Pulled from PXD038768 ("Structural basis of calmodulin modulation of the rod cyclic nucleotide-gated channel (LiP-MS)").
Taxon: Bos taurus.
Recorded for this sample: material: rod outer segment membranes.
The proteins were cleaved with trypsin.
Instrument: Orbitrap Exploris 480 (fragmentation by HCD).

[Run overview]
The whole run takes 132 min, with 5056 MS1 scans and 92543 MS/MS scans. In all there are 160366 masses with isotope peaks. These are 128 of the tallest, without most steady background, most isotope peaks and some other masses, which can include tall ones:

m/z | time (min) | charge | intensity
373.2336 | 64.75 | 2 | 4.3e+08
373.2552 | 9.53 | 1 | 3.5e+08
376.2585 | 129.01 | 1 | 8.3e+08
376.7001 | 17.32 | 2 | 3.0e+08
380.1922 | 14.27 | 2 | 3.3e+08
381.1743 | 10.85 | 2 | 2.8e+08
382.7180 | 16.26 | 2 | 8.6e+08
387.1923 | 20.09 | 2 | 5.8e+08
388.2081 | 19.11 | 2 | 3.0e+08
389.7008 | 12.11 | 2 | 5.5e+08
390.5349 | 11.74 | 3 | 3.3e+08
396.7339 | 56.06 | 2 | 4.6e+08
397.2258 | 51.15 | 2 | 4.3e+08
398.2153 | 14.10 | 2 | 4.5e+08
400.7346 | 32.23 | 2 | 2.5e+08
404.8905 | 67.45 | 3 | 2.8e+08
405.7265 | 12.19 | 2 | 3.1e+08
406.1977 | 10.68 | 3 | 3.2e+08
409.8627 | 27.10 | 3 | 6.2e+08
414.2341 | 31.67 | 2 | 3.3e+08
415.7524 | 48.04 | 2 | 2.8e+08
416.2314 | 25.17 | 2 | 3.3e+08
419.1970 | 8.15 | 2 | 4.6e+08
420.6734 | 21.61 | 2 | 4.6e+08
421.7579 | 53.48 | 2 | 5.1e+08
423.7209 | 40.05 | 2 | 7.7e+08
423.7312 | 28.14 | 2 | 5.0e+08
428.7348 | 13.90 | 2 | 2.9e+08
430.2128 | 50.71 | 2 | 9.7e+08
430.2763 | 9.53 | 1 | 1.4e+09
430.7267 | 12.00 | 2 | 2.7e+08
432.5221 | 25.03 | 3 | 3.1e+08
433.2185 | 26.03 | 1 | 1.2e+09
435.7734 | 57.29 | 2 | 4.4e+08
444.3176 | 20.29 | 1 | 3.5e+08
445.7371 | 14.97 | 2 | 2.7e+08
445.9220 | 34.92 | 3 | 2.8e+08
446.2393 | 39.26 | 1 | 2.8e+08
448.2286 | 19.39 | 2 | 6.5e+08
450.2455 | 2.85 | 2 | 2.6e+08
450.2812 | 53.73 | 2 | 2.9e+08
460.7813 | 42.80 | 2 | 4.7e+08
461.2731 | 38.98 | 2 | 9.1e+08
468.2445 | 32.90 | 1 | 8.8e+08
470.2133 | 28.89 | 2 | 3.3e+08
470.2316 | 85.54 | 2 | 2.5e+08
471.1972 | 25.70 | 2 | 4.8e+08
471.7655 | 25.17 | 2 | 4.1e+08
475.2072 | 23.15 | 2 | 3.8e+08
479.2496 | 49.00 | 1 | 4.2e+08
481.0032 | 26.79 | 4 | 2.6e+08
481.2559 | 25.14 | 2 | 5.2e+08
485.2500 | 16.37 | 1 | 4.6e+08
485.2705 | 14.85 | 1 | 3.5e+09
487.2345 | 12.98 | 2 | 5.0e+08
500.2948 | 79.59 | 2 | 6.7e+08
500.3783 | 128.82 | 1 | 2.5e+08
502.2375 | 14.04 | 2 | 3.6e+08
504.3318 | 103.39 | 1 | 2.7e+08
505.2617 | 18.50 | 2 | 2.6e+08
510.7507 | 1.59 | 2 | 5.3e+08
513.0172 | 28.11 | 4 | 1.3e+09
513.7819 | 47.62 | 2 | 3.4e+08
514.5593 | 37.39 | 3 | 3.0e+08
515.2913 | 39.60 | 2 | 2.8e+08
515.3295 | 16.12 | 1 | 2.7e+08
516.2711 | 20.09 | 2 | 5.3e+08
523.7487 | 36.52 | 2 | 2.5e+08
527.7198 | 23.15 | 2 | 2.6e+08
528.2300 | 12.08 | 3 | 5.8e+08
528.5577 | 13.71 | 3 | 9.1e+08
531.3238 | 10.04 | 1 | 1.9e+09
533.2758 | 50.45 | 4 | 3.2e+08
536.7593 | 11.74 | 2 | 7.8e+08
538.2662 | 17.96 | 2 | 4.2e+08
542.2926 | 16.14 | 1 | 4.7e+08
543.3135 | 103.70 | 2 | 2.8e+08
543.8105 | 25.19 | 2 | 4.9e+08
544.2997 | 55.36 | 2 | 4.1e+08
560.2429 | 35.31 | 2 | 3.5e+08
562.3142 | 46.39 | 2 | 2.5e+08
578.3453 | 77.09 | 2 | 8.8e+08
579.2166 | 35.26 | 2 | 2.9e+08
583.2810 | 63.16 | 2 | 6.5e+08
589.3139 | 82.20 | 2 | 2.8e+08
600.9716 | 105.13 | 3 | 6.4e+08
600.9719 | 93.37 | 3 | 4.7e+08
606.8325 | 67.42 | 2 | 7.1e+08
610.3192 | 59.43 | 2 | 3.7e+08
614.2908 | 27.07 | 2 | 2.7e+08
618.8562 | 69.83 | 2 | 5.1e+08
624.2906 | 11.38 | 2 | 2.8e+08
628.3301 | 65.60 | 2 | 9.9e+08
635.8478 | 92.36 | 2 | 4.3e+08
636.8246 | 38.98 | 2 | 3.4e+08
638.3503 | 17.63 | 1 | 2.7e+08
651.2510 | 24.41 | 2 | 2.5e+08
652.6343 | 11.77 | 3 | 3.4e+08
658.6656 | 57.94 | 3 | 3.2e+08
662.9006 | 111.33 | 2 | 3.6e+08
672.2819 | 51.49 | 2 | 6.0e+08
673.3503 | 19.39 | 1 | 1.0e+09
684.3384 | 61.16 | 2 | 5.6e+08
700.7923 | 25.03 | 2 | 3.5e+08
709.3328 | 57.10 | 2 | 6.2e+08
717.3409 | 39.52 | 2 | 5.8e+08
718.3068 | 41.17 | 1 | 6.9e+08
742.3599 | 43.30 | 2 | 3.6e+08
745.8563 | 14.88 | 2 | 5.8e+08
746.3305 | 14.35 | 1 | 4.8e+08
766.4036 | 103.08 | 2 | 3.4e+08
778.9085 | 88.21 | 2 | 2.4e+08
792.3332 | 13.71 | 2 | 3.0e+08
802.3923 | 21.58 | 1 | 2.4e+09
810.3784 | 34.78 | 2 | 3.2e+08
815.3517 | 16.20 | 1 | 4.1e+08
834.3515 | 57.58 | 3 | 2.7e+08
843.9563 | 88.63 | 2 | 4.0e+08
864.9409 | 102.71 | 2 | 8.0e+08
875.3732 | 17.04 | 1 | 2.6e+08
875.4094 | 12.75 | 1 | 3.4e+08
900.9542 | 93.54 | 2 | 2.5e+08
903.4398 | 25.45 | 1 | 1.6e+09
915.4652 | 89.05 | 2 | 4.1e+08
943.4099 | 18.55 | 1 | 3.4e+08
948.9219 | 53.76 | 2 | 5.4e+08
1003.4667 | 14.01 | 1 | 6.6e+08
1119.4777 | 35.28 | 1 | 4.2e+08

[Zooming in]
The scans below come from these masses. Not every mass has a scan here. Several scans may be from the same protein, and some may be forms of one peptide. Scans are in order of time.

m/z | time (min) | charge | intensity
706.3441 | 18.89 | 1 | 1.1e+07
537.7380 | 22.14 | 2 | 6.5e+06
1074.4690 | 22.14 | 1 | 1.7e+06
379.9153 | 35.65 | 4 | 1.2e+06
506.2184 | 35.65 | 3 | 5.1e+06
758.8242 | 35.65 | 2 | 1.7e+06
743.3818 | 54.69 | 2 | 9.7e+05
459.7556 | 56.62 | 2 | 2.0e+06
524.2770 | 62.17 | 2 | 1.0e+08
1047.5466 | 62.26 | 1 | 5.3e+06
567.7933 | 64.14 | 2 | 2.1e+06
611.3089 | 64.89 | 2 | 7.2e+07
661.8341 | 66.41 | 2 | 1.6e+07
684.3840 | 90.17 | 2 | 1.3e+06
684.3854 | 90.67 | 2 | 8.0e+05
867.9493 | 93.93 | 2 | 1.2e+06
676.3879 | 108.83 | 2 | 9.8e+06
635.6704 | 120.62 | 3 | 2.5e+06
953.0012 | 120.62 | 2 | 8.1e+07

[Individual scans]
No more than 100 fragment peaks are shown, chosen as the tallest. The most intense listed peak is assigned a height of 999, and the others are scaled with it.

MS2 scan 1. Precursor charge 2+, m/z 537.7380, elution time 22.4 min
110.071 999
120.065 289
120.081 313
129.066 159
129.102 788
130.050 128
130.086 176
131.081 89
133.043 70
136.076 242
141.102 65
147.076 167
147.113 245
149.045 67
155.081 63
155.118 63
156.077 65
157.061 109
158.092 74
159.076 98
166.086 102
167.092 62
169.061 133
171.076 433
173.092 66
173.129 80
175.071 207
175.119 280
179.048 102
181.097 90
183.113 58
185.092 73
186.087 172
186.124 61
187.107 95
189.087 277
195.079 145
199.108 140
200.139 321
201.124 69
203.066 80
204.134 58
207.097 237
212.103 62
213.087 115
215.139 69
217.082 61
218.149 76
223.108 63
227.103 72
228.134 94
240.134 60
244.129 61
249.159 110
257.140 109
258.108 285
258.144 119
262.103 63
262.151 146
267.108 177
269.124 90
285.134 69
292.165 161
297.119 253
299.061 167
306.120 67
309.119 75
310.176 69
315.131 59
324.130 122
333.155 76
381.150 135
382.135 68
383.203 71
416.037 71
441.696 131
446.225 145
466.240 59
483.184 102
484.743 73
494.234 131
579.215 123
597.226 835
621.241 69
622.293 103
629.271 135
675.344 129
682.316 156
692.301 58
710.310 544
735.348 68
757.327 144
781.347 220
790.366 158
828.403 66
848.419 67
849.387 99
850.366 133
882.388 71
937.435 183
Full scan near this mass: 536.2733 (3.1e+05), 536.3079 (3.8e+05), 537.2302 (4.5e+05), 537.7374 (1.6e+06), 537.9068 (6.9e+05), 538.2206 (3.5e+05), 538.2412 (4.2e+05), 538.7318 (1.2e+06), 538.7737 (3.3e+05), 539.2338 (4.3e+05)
Peak identities: y1 = 120.065, y2 = 207.097, b2 = 267.108, b3 = 382.135, b4 = 483.184, b5 = 597.226, b6 = 710.310, b7 = 781.347, y2-18 = 189.087, b5-18 = 579.215, b6-18 = 692.301, b8-18 = 850.366, a6 = 682.316, H immonium = 110.071
What it could be:
1. HEDTNLASST (firm, 99%)

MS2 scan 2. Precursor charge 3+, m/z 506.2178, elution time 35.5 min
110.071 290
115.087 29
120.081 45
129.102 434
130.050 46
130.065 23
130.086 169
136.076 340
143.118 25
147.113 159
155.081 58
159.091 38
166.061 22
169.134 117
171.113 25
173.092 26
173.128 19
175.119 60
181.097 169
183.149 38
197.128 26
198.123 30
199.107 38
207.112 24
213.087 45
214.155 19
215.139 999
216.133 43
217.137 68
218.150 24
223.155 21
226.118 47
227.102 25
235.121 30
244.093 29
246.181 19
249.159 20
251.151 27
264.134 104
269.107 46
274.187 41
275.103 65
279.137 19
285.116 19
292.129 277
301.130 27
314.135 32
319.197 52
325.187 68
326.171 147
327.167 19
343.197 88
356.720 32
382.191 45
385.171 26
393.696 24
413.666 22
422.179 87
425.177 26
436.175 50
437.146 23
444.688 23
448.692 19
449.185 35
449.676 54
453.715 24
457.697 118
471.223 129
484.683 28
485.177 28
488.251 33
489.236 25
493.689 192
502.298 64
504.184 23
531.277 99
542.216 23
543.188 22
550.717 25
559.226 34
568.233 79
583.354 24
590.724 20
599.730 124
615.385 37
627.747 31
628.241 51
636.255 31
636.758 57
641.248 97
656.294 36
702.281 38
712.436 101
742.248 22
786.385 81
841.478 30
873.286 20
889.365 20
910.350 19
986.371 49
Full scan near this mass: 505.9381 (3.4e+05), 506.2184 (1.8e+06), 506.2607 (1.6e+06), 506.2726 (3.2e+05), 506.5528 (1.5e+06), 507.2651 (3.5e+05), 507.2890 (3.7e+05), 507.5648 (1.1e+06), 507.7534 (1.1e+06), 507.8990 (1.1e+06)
Peak identities: y1 = 147.113, y2 = 218.150, y3 = 319.197, y5 = 531.277, y8 = 910.350, y10(2+) = 568.233, y11(2+) = 636.758, y12(2+) = 702.281, b3 = 382.191, b7(2+) = 436.175, b8 = 986.371, b8(2+) = 493.689, b9(2+) = 542.216, b10(2+) = 599.730, y1-18 = 129.102, y1-17 = 130.086, y10-18(2+) = 559.226, b8-18(2+) = 484.683, b8-17(2+) = 485.177, b10-18(2+) = 590.724, b11-18(2+) = 641.248, a2 = 217.137, internal PDT = 314.135, internal PDTA = 385.171, H immonium = 110.071
What it could be:
1. LMHPQPEDPDTAK plus a calcium ion in place of two protons (+37.947 Da), site not determined (good, 90%)

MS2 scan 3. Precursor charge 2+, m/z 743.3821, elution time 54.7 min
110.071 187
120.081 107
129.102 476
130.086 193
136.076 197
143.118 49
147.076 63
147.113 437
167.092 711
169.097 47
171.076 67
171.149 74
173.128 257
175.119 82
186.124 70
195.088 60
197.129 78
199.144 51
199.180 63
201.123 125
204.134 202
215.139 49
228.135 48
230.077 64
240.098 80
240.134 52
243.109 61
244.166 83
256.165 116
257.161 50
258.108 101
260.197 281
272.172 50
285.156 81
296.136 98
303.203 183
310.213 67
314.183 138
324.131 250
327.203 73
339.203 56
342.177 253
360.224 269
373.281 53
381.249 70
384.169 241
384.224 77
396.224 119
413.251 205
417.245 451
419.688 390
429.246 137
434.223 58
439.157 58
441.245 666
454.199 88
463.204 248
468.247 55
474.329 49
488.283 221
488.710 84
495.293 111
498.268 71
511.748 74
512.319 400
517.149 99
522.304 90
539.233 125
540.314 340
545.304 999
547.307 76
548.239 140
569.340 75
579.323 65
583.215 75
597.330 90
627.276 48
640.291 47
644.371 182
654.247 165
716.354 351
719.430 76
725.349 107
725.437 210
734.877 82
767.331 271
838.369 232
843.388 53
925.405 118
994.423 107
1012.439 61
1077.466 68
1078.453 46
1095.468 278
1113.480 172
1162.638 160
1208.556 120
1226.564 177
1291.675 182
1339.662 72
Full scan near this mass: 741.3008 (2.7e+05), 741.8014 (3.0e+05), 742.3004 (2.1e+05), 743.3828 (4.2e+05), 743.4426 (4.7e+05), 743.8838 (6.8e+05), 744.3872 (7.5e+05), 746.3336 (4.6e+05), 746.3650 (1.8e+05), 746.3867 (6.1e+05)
Peak identities: y1 = 147.113, y2 = 260.197, y3 = 373.281, y4 = 474.329, y7 = 719.430, y11 = 1162.638, y12 = 1291.675, b2 = 324.131, b3 = 439.157, b5 = 654.247, b6 = 767.331, b6(2+) = 384.169, b7 = 838.369, b7(2+) = 419.688, b8 = 925.405, b8(2+) = 463.204, b9 = 1012.439, b10 = 1113.480, b11 = 1226.564, y1-18 = 129.102, y1-17 = 130.086, b8-18(2+) = 454.199, b9-18 = 994.423, b10-18 = 1095.468, b10-18(2+) = 548.239, b11-18 = 1208.556, a1 = 167.092, a2 = 296.136, H immonium = 110.071
What it could be:
1. H[Carbamidomethyl]EDTNLASSTIIK (good, 85%)

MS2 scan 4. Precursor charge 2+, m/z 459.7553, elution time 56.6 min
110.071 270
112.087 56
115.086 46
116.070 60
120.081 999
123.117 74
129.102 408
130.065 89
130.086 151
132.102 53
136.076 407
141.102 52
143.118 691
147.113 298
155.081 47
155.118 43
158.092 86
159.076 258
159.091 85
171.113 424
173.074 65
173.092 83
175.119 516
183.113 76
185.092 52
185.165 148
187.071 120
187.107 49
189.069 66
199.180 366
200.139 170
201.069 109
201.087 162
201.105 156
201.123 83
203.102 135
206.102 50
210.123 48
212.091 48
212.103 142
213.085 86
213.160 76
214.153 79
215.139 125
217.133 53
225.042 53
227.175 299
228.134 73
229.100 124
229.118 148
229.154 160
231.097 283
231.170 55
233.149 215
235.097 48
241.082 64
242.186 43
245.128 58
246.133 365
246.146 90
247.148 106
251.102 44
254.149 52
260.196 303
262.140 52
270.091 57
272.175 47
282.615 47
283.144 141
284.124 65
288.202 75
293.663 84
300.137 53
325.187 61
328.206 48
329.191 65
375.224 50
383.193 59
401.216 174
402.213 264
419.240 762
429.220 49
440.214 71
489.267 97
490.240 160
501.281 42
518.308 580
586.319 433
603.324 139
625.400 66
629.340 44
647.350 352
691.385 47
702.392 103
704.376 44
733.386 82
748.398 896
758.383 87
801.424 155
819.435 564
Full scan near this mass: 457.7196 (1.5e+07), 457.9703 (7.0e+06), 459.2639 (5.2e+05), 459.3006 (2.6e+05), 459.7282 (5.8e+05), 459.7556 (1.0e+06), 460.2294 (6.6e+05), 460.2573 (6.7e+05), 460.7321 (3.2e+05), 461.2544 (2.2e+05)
Peak identities: y1 = 175.119, y3 = 419.240, y4 = 518.308, y5 = 647.350, y6 = 748.398, y7 = 819.435, b2 = 171.113, y1-17 = 158.092, y3-17 = 402.213, y4-17 = 501.281, y5-18 = 629.340, y7-18 = 801.424, y7-18(2+) = 401.216, b3-18 = 254.149, b4-18 = 383.193, a2 = 143.118, internal AT-18 = 155.081, internal AT = 173.092, internal EV-28 = 201.123, internal TE-28 = 203.102, internal TE-18 = 213.085, internal PF-28 = 217.133, internal EV = 229.118, internal TE = 231.097, internal PF = 245.128, R-17 immonium = 112.087, F immonium = 120.081
What it could be:
1. VATEVPFR (firm, 99%)

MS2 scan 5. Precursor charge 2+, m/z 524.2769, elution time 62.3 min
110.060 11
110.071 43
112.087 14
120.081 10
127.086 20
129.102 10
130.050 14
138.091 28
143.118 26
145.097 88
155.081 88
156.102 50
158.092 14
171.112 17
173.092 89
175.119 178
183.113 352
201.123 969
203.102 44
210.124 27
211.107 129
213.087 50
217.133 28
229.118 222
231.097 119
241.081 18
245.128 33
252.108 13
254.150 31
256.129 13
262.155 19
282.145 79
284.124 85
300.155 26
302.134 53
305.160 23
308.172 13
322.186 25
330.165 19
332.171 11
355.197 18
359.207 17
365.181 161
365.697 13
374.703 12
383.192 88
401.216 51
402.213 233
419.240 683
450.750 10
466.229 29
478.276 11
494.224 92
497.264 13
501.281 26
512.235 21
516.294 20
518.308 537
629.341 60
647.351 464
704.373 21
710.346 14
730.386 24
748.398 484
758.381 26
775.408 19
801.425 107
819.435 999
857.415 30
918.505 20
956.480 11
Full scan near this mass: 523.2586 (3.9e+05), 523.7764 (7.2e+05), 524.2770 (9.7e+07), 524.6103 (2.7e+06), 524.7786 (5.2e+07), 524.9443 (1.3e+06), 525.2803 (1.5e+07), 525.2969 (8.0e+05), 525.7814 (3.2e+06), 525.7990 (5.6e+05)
Compared with scan 4, this peptide measures about 129.04 Da heavier. The peaks in common include that scan's y1, y3, y4, y5, y6 and y7. Shifted by that mass: scan 4's b2 to 300.155 (b3 here).
Peak identities: y1 = 175.119, y2 = 322.186, y3 = 419.240, y4 = 518.308, y5 = 647.351, y6 = 748.398, y6(2+) = 374.703, y7 = 819.435, y8 = 918.505, b2 = 229.118, b3 = 300.155, y1-17 = 158.092, y2-17 = 305.160, y3-17 = 402.213, y4-17 = 501.281, y5-18 = 629.341, y6-18 = 730.386, y6-18(2+) = 365.697, y7-18 = 801.425, y7-18(2+) = 401.216, y8-18(2+) = 450.750, b2-18 = 211.107, b3-18 = 282.145, b4-18 = 383.192, b5-18 = 512.235, a2 = 201.123, internal VA-28 = 143.118, internal AT-28 = 145.097, internal AT-18 = 155.081, internal VA = 171.112, internal AT = 173.092, internal TE-28 = 203.102, internal TE-18 = 213.087, internal PF-28 = 217.133, internal TE = 231.097, internal PF = 245.128, internal ATE-18 = 284.124, internal ATE = 302.134, internal TEV = 330.165, R-17 immonium = 112.087, F immonium = 120.081
What it could be:
1. EVATEVPFR (firm, 99%)

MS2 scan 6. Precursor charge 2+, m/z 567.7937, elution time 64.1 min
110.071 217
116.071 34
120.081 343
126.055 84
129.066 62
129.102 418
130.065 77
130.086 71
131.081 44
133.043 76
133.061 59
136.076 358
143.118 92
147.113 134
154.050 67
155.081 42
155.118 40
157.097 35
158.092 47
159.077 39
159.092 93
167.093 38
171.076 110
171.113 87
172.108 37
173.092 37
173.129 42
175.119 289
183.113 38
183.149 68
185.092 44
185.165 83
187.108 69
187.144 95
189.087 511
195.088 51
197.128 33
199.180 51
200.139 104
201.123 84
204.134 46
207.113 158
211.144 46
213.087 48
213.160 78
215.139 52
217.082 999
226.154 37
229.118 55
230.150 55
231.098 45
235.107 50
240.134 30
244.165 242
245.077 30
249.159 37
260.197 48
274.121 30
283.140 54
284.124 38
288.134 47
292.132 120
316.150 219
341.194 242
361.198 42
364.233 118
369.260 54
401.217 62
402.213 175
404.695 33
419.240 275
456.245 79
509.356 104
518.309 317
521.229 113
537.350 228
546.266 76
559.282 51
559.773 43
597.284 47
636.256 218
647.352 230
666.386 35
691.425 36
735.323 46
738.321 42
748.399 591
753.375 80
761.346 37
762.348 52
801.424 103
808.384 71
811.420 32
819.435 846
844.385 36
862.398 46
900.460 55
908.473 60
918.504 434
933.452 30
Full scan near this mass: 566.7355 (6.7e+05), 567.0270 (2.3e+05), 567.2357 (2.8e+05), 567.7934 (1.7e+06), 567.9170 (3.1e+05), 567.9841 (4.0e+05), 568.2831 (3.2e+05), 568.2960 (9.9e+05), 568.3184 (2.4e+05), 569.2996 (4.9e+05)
Compared with scan 5, this peptide measures about 87.03 Da heavier. The peaks in common include that scan's y1, y3, y4, y5, y6, y7 and y8. Moved by the same mass: that scan's b2 to 316.150 (b3 here).
Peak identities: y1 = 175.119, y3 = 419.240, y4 = 518.309, y5 = 647.352, y6 = 748.399, y7 = 819.435, y8 = 918.504, b2 = 217.082, b3 = 316.150, y1-17 = 158.092, y3-17 = 402.213, y7-18 = 801.424, y7-18(2+) = 401.217, a2 = 189.087, prec-17(2+) = 559.282, internal VA-28 = 143.118, internal AT-18 = 155.081, internal VA = 171.113, internal AT = 173.092, internal VP = 197.128, internal EV-28 = 201.123, internal TE-18 = 213.087, internal EV = 229.118, internal TE = 231.098, F immonium = 120.081
What it could be:
1. SEVATEVPFR (firm, 99%)

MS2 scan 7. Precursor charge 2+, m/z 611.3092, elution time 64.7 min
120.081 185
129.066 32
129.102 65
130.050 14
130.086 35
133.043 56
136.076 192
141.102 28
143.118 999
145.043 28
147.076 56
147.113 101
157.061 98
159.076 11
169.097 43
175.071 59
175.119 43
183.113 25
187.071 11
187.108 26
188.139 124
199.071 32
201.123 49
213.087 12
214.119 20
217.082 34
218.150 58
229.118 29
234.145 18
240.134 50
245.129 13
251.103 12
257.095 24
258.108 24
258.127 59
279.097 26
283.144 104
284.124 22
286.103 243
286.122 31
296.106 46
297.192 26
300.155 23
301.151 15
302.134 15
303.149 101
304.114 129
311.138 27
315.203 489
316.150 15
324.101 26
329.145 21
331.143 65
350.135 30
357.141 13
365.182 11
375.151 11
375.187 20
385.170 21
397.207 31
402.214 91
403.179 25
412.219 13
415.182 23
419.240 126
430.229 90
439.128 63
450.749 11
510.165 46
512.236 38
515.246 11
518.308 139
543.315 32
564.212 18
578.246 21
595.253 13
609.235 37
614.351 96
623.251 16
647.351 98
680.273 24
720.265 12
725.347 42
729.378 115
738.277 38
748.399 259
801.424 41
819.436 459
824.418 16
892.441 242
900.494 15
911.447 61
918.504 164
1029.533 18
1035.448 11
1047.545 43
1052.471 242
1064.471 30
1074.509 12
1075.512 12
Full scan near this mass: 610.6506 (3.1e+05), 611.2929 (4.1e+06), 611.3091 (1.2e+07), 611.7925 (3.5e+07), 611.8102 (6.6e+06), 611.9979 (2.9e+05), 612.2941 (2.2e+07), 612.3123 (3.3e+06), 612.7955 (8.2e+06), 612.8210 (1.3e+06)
Against scan 6, this peptide measures about 87.03 Da heavier. Shared peaks include that scan's y1, y3, y4, y5, y6, y7 and y8. Shifted by that mass: that scan's b2 to 304.114 (b3 here), b3 to 403.179 (b4 here).
Peak identities: y1 = 175.119, y3 = 419.240, y4 = 518.308, y5 = 647.351, y6 = 748.399, y7 = 819.436, y8 = 918.504, y9 = 1047.545, b2 = 175.071, b3 = 304.114, b4 = 403.179, y3-17 = 402.214, y7-18 = 801.424, y8-18 = 900.494, y8-18(2+) = 450.749, y9-18 = 1029.533, b2-18 = 157.061, b3-18 = 286.103, b4-18 = 385.170, a2 = 147.076, a4 = 375.187, internal ATE-18 = 284.124, internal EVA = 300.155, internal ATE = 302.134, internal SEV = 316.150, F immonium = 120.081
What it could be:
1. SSEVATEVPFR (firm, 99%)

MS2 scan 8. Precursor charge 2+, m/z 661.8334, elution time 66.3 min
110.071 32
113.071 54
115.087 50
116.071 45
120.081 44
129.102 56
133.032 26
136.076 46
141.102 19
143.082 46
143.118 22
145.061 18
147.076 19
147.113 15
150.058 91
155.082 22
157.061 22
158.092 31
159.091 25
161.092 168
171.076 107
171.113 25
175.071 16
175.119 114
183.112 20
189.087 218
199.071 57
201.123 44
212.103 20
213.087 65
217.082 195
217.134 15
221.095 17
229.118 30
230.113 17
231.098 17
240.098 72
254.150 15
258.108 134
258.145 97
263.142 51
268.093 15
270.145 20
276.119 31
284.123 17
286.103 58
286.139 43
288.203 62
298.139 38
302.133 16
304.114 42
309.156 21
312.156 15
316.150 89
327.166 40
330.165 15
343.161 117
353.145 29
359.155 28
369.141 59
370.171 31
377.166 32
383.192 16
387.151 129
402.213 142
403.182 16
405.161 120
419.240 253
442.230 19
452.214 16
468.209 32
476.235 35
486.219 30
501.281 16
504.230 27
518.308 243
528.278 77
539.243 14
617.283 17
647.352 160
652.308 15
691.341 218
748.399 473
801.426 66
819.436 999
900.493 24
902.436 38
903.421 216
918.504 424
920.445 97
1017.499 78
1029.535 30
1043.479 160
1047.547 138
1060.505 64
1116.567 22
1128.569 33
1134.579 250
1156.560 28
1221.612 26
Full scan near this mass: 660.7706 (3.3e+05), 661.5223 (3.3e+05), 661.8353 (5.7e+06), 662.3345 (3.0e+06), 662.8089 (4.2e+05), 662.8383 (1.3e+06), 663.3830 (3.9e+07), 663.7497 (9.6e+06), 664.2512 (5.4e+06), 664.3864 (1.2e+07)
Against scan 7, the neutral mass is about 101.05 Da heavier. The peaks in common include that scan's y1, y3, y4, y5, y6, y7, y8 and y9. Shifted by that mass: scan 7's b2 to 276.119 (b3 here), b3 to 405.161 (b4 here), b4 to 504.230 (b5 here).
Peak identities: y1 = 175.119, y3 = 419.240, y4 = 518.308, y5 = 647.352, y6 = 748.399, y7 = 819.436, y8 = 918.504, y9 = 1047.547, y10 = 1134.579, y11 = 1221.612, b2 = 189.087, b3 = 276.119, b4 = 405.161, b5 = 504.230, y1-17 = 158.092, y3-17 = 402.213, y4-17 = 501.281, y7-18 = 801.426, y8-18 = 900.493, y9-18 = 1029.535, y10-18 = 1116.567, b2-18 = 171.076, b3-18 = 258.108, b4-18 = 387.151, b5-18 = 486.219, a2 = 161.092, a4 = 377.166, a5 = 476.235, internal VA-28 = 143.118, internal SS-28 = 147.076, internal SS-18 = 157.061, internal VA = 171.113, internal SS = 175.071, internal SE-18 = 199.071, internal EV-28 = 201.123, internal TE-18 = 213.087, internal SE = 217.082, internal EV = 229.118, internal TE = 231.098, internal ATE-18 = 284.123, internal SSE-18 = 286.103, internal SEV-18 = 298.139, internal ATE = 302.133, internal SSE = 304.114, internal TEV-18 = 312.156, internal SEV = 316.150, internal TEV = 330.165, internal SSEV = 403.182, F immonium = 120.081
What it could be:
1. TSSEVATEVPFR (firm, 99%)

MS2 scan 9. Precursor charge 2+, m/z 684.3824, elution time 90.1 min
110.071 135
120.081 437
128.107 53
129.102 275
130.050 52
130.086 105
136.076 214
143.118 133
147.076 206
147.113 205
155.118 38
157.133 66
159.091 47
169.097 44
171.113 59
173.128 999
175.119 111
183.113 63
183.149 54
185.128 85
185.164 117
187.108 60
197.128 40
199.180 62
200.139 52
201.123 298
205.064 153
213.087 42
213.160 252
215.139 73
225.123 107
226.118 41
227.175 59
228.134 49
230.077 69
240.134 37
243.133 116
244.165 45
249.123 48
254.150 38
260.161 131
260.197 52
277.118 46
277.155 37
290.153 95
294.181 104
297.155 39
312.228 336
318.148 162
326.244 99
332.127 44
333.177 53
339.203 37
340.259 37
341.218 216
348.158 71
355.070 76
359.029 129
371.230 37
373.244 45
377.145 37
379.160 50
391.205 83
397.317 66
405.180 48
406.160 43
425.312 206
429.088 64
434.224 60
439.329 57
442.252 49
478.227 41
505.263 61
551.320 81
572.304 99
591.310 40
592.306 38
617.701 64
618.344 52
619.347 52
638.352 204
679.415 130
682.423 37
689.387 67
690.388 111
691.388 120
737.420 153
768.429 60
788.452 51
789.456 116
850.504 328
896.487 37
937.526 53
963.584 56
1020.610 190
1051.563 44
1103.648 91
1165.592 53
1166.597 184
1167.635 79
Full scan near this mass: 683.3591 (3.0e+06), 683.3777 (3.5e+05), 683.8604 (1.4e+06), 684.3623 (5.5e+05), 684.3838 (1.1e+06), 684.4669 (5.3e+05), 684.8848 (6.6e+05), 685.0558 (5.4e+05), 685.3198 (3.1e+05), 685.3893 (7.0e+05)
Peak identities: y1 = 147.113, y2 = 260.197, y4 = 551.320, y5 = 638.352, y6 = 737.420, y7 = 850.504, y8 = 963.584, y9 = 1020.610, y10 = 1167.635, b2 = 201.123, b3 = 348.158, b4 = 405.180, y1-18 = 129.102, y1-17 = 130.086, y3-17 = 371.230, y10-64 = 1103.648, b2-18 = 183.113, a2 = 173.128, internal M[Oxidation]GI = 318.148, internal ILV = 326.244, internal SYQ = 379.160, internal VSYQ = 478.227, Y immonium = 136.076
What it could be:
1. TVM[Oxidation]GILVSYQIK (firm, 99%)
Probably mixed in: TVDNFVALATGEK (2+, m/z 682.86): y3 = 333.177, y4 = 434.224, y5 = 505.263, y6 = 618.344, y7 = 689.387, y8 = 788.452

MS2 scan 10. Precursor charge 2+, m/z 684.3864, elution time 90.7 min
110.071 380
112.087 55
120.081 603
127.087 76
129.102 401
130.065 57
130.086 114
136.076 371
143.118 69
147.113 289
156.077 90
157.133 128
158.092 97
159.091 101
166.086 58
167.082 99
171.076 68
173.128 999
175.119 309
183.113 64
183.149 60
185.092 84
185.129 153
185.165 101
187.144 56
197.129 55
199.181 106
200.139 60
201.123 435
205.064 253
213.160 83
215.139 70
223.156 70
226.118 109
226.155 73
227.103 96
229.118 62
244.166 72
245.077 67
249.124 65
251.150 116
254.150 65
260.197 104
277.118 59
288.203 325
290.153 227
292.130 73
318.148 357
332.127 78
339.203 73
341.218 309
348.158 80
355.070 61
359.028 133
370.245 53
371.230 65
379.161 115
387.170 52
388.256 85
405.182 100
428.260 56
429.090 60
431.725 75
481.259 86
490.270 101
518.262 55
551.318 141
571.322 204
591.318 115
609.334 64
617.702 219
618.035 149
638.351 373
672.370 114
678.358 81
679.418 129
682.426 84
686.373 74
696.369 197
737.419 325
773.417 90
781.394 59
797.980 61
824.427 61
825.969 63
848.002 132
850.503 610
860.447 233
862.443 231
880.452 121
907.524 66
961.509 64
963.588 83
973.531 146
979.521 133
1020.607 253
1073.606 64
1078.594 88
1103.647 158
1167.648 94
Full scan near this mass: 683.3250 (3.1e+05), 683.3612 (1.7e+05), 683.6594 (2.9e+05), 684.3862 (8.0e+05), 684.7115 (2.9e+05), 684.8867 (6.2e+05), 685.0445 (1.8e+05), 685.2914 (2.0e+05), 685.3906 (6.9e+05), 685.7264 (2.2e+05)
The same precursor as scan 9. The peaks in common include scan 9's y2, y4, y5, y6, y7, y8, y9 and y10.
Peak identities: y1 = 147.113, y2 = 260.197, y3 = 388.256, y4 = 551.318, y5 = 638.351, y6 = 737.419, y7 = 850.503, y8 = 963.588, y9 = 1020.607, y10 = 1167.648, b2 = 201.123, b3 = 348.158, b4 = 405.182, b5 = 518.262, y1-18 = 129.102, y1-17 = 130.086, y3-18 = 370.245, y3-17 = 371.230, y10-64 = 1103.647, b2-18 = 183.113, b4-18 = 387.170, a2 = 173.128, a5 = 490.270, internal M[Oxidation]GI = 318.148, internal SYQ = 379.161, Y immonium = 136.076
What it could be:
1. TVM[Oxidation]GILVSYQIK (firm, 99%)

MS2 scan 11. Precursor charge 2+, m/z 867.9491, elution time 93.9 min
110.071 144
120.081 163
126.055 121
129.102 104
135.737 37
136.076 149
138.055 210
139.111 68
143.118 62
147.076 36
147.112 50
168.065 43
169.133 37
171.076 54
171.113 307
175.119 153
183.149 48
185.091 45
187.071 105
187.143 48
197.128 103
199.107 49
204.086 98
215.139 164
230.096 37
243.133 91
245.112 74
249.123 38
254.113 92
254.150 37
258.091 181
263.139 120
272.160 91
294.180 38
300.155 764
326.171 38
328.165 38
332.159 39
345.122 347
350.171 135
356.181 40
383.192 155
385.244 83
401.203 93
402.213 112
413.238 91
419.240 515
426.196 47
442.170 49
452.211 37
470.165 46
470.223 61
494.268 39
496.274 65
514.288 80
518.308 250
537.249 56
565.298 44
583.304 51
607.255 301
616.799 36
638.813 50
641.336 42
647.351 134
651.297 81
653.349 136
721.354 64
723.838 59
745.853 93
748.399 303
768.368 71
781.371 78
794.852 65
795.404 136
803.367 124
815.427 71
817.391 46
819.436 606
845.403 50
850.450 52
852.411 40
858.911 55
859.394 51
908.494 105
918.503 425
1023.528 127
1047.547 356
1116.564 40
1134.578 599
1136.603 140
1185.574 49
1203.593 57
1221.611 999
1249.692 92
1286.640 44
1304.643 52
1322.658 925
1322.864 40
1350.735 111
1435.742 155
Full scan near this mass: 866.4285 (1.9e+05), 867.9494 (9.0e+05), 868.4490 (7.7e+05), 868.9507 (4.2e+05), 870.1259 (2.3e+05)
Against scan 8, the neutral mass is about 412.23 Da heavier. Shared peaks include scan 8's y4, y5, y6, y7, y8, y9, y10 and y11. Moved by the same mass: that scan's b4 to 817.391 (b8 here).
Peak identities: y1 = 175.119, y3 = 419.240, y4 = 518.308, y5 = 647.351, y6 = 748.399, y7 = 819.436, y8 = 918.503, y9 = 1047.547, y10 = 1134.578, y11 = 1221.611, y12 = 1322.658, y13 = 1435.742, b2 = 171.113, b3 = 300.155, b4 = 413.238, b5 = 514.288, b8 = 817.391, y3-17 = 402.213, y10-18 = 1116.564, y11-18 = 1203.593, y12-18 = 1304.643, b5-18 = 496.274, b6-18 = 583.304, a2 = 143.118, a3 = 272.160, a4 = 385.244, internal VP-28 = 169.133, internal GE = 187.071, internal LT-28 = 187.143, internal VP = 197.128, internal LT = 215.139, internal EL = 243.133, internal EVP = 326.171, internal GELT = 401.203, F immonium = 120.081
What it could be:
1. LGELTSSEVATEVPFR (firm, 99%)

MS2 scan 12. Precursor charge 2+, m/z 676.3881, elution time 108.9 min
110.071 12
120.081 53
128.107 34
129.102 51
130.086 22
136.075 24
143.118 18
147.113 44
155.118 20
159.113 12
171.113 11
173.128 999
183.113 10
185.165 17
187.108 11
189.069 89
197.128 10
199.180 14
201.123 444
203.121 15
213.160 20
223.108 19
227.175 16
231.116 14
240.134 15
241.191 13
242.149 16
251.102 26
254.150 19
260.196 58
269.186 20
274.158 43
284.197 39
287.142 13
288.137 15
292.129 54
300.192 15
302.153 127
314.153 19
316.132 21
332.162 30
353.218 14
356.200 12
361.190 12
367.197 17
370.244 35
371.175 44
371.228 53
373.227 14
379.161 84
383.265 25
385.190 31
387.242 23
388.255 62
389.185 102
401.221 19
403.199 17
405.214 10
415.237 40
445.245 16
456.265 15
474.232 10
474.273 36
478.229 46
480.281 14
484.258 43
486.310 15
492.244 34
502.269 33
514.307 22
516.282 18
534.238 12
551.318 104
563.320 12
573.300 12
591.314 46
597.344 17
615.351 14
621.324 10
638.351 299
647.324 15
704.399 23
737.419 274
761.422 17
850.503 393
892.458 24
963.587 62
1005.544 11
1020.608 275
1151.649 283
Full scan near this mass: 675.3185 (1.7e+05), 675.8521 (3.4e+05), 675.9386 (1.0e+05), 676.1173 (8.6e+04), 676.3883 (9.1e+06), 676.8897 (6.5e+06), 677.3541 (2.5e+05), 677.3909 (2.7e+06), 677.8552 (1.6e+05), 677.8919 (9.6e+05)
Compared with scan 9, this peptide measures about 15.99 Da lighter. Shared peaks include scan 9's y1, y2, y4, y5, y6, y7, y8 and y9. Moved by the same mass: that scan's b3 to 332.162, b4 to 389.185, y10 to 1151.649.
Peak identities: y1 = 147.113, y2 = 260.196, y3 = 388.255, y4 = 551.318, y5 = 638.351, y6 = 737.419, y7 = 850.503, y8 = 963.587, y9 = 1020.608, y10 = 1151.649, b2 = 201.123, b3 = 332.162, b4 = 389.185, b5 = 502.269, b6 = 615.351, y1-18 = 129.102, y1-17 = 130.086, y3-18 = 370.244, y3-17 = 371.228, y5-17 = 621.324, b2-18 = 183.113, b3-18 = 314.153, b4-18 = 371.175, b5-18 = 484.258, b6-18 = 597.344, a2 = 173.128, a4 = 361.190, a5 = 474.273, internal GI-28 = 143.118, internal VS-28 = 159.113, internal GI = 171.113, internal LV-28 = 185.165, internal VS = 187.108, internal MG = 189.069, internal IL-28 = 199.180, internal VM-28 = 203.121, internal LV = 213.160, internal SY-28 = 223.108, internal IL = 227.175, internal VM = 231.116, internal QI = 242.149, internal SY = 251.102, internal GIL = 284.197, internal VMG = 288.137, internal YQ = 292.129, internal LVS = 300.192, internal MGI = 302.153, internal SYQ = 379.161, internal GILV = 383.265, internal VMGI = 401.221, internal YQI = 405.214, internal MGIL = 415.237, internal VSYQ = 478.229, internal SYQI = 492.244, Y immonium = 136.075
What it could be:
1. TVMGILVSYQIK (firm, 99%)

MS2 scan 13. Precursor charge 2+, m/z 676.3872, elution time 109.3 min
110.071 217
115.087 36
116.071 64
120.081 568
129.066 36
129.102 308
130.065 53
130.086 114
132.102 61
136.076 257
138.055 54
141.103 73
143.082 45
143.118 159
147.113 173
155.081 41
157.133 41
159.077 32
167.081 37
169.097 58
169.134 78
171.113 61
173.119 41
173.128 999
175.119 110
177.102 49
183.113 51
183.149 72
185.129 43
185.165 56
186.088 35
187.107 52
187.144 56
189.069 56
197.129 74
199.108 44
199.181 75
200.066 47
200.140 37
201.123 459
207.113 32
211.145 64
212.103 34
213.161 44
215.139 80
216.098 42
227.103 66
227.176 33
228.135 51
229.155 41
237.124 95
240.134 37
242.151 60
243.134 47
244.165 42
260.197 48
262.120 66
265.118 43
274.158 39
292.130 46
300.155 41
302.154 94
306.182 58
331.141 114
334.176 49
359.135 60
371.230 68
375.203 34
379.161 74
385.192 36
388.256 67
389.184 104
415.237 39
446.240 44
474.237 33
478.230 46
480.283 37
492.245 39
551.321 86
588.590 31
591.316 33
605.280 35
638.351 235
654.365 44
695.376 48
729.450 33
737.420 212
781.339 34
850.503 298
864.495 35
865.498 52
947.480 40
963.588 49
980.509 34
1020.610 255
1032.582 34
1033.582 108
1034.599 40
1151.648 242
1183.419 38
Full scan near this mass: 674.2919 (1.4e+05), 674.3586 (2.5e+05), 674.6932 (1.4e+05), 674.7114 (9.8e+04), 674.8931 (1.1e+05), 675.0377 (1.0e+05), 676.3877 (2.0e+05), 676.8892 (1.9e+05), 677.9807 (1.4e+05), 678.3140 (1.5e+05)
Same precursor as scan 12 and at about the same time. Shared peaks include that scan's y3, y4, y5, y6, y7, y8, y9 and y10.
Peak identities: y1 = 147.113, y2 = 260.197, y3 = 388.256, y4 = 551.321, y5 = 638.351, y6 = 737.420, y7 = 850.503, y8 = 963.588, y9 = 1020.610, y10 = 1151.648, b2 = 201.123, b4 = 389.184, y1-18 = 129.102, y1-17 = 130.086, y3-17 = 371.230, b2-18 = 183.113, a2 = 173.128, internal GI-28 = 143.118, internal VS-18 = 169.097, internal GI = 171.113, internal LV-28 = 185.165, internal VS = 187.107, internal MG = 189.069, internal IL-28 = 199.181, internal LV = 213.161, internal IL = 227.176, internal QI = 242.151, internal YQ = 292.130, internal MGI = 302.154, internal SYQ = 379.161, internal MGIL = 415.237, internal VSYQ = 478.230, internal SYQI = 492.245, Y immonium = 136.076
What it could be:
1. TVMGILVSYQIK (firm, 99%)

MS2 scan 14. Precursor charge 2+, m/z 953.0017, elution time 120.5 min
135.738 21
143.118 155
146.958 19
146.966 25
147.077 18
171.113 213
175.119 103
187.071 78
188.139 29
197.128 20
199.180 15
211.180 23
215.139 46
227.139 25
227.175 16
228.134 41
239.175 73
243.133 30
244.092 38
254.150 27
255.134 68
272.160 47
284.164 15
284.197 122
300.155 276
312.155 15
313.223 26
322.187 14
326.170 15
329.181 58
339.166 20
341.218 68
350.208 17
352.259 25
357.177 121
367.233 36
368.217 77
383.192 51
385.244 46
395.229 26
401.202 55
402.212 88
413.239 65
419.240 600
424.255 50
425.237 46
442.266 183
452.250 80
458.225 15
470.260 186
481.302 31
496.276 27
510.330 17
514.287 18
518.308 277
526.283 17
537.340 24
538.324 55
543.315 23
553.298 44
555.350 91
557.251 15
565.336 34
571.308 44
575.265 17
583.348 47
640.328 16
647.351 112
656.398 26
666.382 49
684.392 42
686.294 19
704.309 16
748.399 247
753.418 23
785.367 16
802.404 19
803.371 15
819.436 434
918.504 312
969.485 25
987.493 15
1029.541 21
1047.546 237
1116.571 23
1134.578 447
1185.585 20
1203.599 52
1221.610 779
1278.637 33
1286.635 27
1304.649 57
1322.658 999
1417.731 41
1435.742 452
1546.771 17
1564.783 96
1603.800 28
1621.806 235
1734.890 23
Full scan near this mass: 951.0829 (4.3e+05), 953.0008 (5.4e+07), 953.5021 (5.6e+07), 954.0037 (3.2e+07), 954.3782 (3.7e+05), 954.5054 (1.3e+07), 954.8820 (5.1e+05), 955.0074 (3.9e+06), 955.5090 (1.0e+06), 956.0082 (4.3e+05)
Relative to scan 11, this peptide measures about 170.11 Da heavier. The peaks in common include that scan's y6, y7, y8, y9, y10, y11, y12 and y13. Moved by the same mass: scan 11's b2 to 341.218 (b4 here), b3 to 470.260 (b5 here), b4 to 583.348 (b6 here), b5 to 684.392 (b7 here), b8 to 987.493 (b10 here).
Peak identities: y1 = 175.119, y2 = 322.187, y3 = 419.240, y4 = 518.308, y5 = 647.351, y6 = 748.399, y7 = 819.436, y8 = 918.504, y9 = 1047.546, y10 = 1134.578, y11 = 1221.610, y12 = 1322.658, y13 = 1435.742, y14 = 1564.783, y15 = 1621.806, y16 = 1734.890, b2 = 171.113, b3 = 284.197, b4 = 341.218, b5 = 470.260, b6 = 583.348, b7 = 684.392, b10 = 987.493, y3-17 = 402.212, y7-17 = 802.404, y9-18 = 1029.541, y10-18 = 1116.571, y11-18 = 1203.599, y12-18 = 1304.649, y13-18 = 1417.731, y14-18 = 1546.771, y15-18 = 1603.800, b5-18 = 452.250, b6-18 = 565.336, b7-18 = 666.382, b8-18 = 753.418, b10-18 = 969.485, a2 = 143.118, a4 = 313.223, a5 = 442.266, a6 = 555.350, a7 = 656.398, internal GE = 187.071, internal VP = 197.128, internal LL-28 = 199.180, internal LT = 215.139, internal LL = 227.175, internal EL = 243.133, internal VAT-18 = 254.150, internal VAT = 272.160, internal LGE = 300.155, internal EVP = 326.170, internal GELT = 401.202, internal LLGE = 413.239
What it could be:
1. GLLGELTSSEVATEVPFR (firm, 99%)

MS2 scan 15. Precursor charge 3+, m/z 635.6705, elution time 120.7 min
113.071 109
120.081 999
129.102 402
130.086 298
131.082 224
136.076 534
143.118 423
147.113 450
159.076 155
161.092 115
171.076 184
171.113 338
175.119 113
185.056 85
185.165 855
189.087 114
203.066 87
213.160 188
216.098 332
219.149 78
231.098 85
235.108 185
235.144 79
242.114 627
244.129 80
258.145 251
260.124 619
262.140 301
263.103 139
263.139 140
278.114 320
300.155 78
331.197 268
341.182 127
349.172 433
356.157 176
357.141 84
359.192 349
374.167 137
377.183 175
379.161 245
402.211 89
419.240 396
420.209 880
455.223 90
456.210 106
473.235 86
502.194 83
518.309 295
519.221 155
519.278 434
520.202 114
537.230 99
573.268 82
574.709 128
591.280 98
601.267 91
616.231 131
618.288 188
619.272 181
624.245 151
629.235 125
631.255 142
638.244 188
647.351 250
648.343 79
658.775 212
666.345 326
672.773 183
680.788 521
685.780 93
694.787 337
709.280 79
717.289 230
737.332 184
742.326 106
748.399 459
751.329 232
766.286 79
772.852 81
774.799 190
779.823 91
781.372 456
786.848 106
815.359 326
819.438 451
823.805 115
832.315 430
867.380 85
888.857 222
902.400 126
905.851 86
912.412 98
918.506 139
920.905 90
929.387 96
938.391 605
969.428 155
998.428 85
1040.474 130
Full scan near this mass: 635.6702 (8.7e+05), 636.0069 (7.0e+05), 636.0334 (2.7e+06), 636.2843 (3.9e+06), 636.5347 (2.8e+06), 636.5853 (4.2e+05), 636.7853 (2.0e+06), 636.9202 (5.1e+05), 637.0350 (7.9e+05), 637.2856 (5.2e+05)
The same neutral mass as scan 14, at another charge and at about the same time. The peaks in common include that scan's b2, y1, y3, y4, y5, y6, y7 and y8.
Peak identities: y1 = 175.119, y3 = 419.240, y4 = 518.309, y5 = 647.351, y6 = 748.399, y7 = 819.438, y8 = 918.506, b2 = 171.113, y3-17 = 402.211, a2 = 143.118, F immonium = 120.081
What it could be:
1. GLLGELTSSEVATEVPFR (good, 90%)

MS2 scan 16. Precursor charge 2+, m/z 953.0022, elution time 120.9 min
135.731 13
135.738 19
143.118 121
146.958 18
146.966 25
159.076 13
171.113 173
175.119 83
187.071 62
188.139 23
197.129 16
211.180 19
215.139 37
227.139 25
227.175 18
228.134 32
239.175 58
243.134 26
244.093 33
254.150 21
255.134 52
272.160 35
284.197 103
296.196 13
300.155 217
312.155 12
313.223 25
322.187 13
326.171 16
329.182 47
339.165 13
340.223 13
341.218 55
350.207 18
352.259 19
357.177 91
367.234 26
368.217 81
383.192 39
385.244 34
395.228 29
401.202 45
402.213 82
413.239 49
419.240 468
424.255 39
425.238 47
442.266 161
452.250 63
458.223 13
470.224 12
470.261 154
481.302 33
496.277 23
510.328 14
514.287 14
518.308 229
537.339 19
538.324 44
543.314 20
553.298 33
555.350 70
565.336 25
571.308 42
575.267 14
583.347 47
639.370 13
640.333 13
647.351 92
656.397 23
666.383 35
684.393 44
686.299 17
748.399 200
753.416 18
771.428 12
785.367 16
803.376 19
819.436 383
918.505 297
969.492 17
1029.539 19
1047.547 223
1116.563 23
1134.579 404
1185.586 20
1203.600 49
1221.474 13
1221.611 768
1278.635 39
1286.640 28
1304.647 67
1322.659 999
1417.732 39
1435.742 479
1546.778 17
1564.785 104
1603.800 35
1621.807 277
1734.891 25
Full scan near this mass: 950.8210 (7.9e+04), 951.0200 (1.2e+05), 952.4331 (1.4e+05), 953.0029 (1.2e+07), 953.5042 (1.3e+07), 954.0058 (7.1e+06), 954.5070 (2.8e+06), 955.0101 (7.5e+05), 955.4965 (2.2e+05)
The same neutral mass as scan 15, in a different charge state and at about the same time. The peaks in common include that scan's b2, y1, y3, y4, y5, y6, y7 and y8.
Peak identities: y1 = 175.119, y2 = 322.187, y3 = 419.240, y4 = 518.308, y5 = 647.351, y6 = 748.399, y7 = 819.436, y8 = 918.505, y9 = 1047.547, y10 = 1134.579, y11 = 1221.611, y12 = 1322.659, y13 = 1435.742, y14 = 1564.785, y15 = 1621.807, y16 = 1734.891, b2 = 171.113, b3 = 284.197, b4 = 341.218, b5 = 470.261, b6 = 583.347, b7 = 684.393, b8 = 771.428, y3-17 = 402.213, y9-18 = 1029.539, y10-18 = 1116.563, y11-18 = 1203.600, y12-18 = 1304.647, y13-18 = 1417.732, y14-18 = 1546.778, y15-18 = 1603.800, b5-18 = 452.250, b6-18 = 565.336, b7-18 = 666.383, b8-18 = 753.416, b10-18 = 969.492, a2 = 143.118, a4 = 313.223, a5 = 442.266, a6 = 555.350, a7 = 656.397, internal GE-28 = 159.076, internal GE = 187.071, internal VP = 197.129, internal LT = 215.139, internal LL = 227.175, internal EL = 243.134, internal VAT-18 = 254.150, internal VAT = 272.160, internal LGE = 300.155, internal EVP = 326.171, internal GELT = 401.202, internal LLGE = 413.239
What it could be:
1. GLLGELTSSEVATEVPFR (firm, 99%)

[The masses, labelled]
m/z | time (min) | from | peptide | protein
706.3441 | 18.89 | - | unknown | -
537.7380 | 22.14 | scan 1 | HEDTNLASST | SAG (or a close relative)
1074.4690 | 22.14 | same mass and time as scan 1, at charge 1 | HEDTNLASST | SAG (or a close relative)
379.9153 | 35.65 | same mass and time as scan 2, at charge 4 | LMHPQPEDPDTAK plus a calcium ion in place of two protons (+37.947 Da), site not determined | SAG
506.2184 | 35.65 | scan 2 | LMHPQPEDPDTAK plus a calcium ion in place of two protons (+37.947 Da), site not determined | SAG
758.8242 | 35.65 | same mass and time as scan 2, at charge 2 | LMHPQPEDPDTAK and a calcium ion in place of two protons (+37.947 Da), position not fixed by the fragments | SAG
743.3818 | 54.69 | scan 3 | H[Carbamidomethyl]EDTNLASSTIIK | SAG
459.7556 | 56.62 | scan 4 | VATEVPFR | SAG
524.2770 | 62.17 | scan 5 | EVATEVPFR | SAG
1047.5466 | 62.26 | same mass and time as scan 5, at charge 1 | EVATEVPFR | SAG
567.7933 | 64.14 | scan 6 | SEVATEVPFR | SAG
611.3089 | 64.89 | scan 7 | SSEVATEVPFR | SAG
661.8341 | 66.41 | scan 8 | TSSEVATEVPFR | SAG
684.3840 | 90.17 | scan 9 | TVM[Oxidation]GILVSYQIK | SAG
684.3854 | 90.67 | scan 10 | TVM[Oxidation]GILVSYQIK | SAG
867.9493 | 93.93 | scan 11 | LGELTSSEVATEVPFR | SAG
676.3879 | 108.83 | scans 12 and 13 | TVMGILVSYQIK | SAG
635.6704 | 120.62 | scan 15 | GLLGELTSSEVATEVPFR | SAG
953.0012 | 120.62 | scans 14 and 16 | GLLGELTSSEVATEVPFR | SAG

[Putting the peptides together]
- Scans 1, 2, 3, 4, 5, 6, 7, 8, 9, 10, 11, 12, 13, 14, 15 and 16: 11 peptides of S-arrestin (SAG, P08168). These scans cover residues 301-313, 319-330 and 337-367 of its 404 residues. 1 of the peptides could also come from a close relative.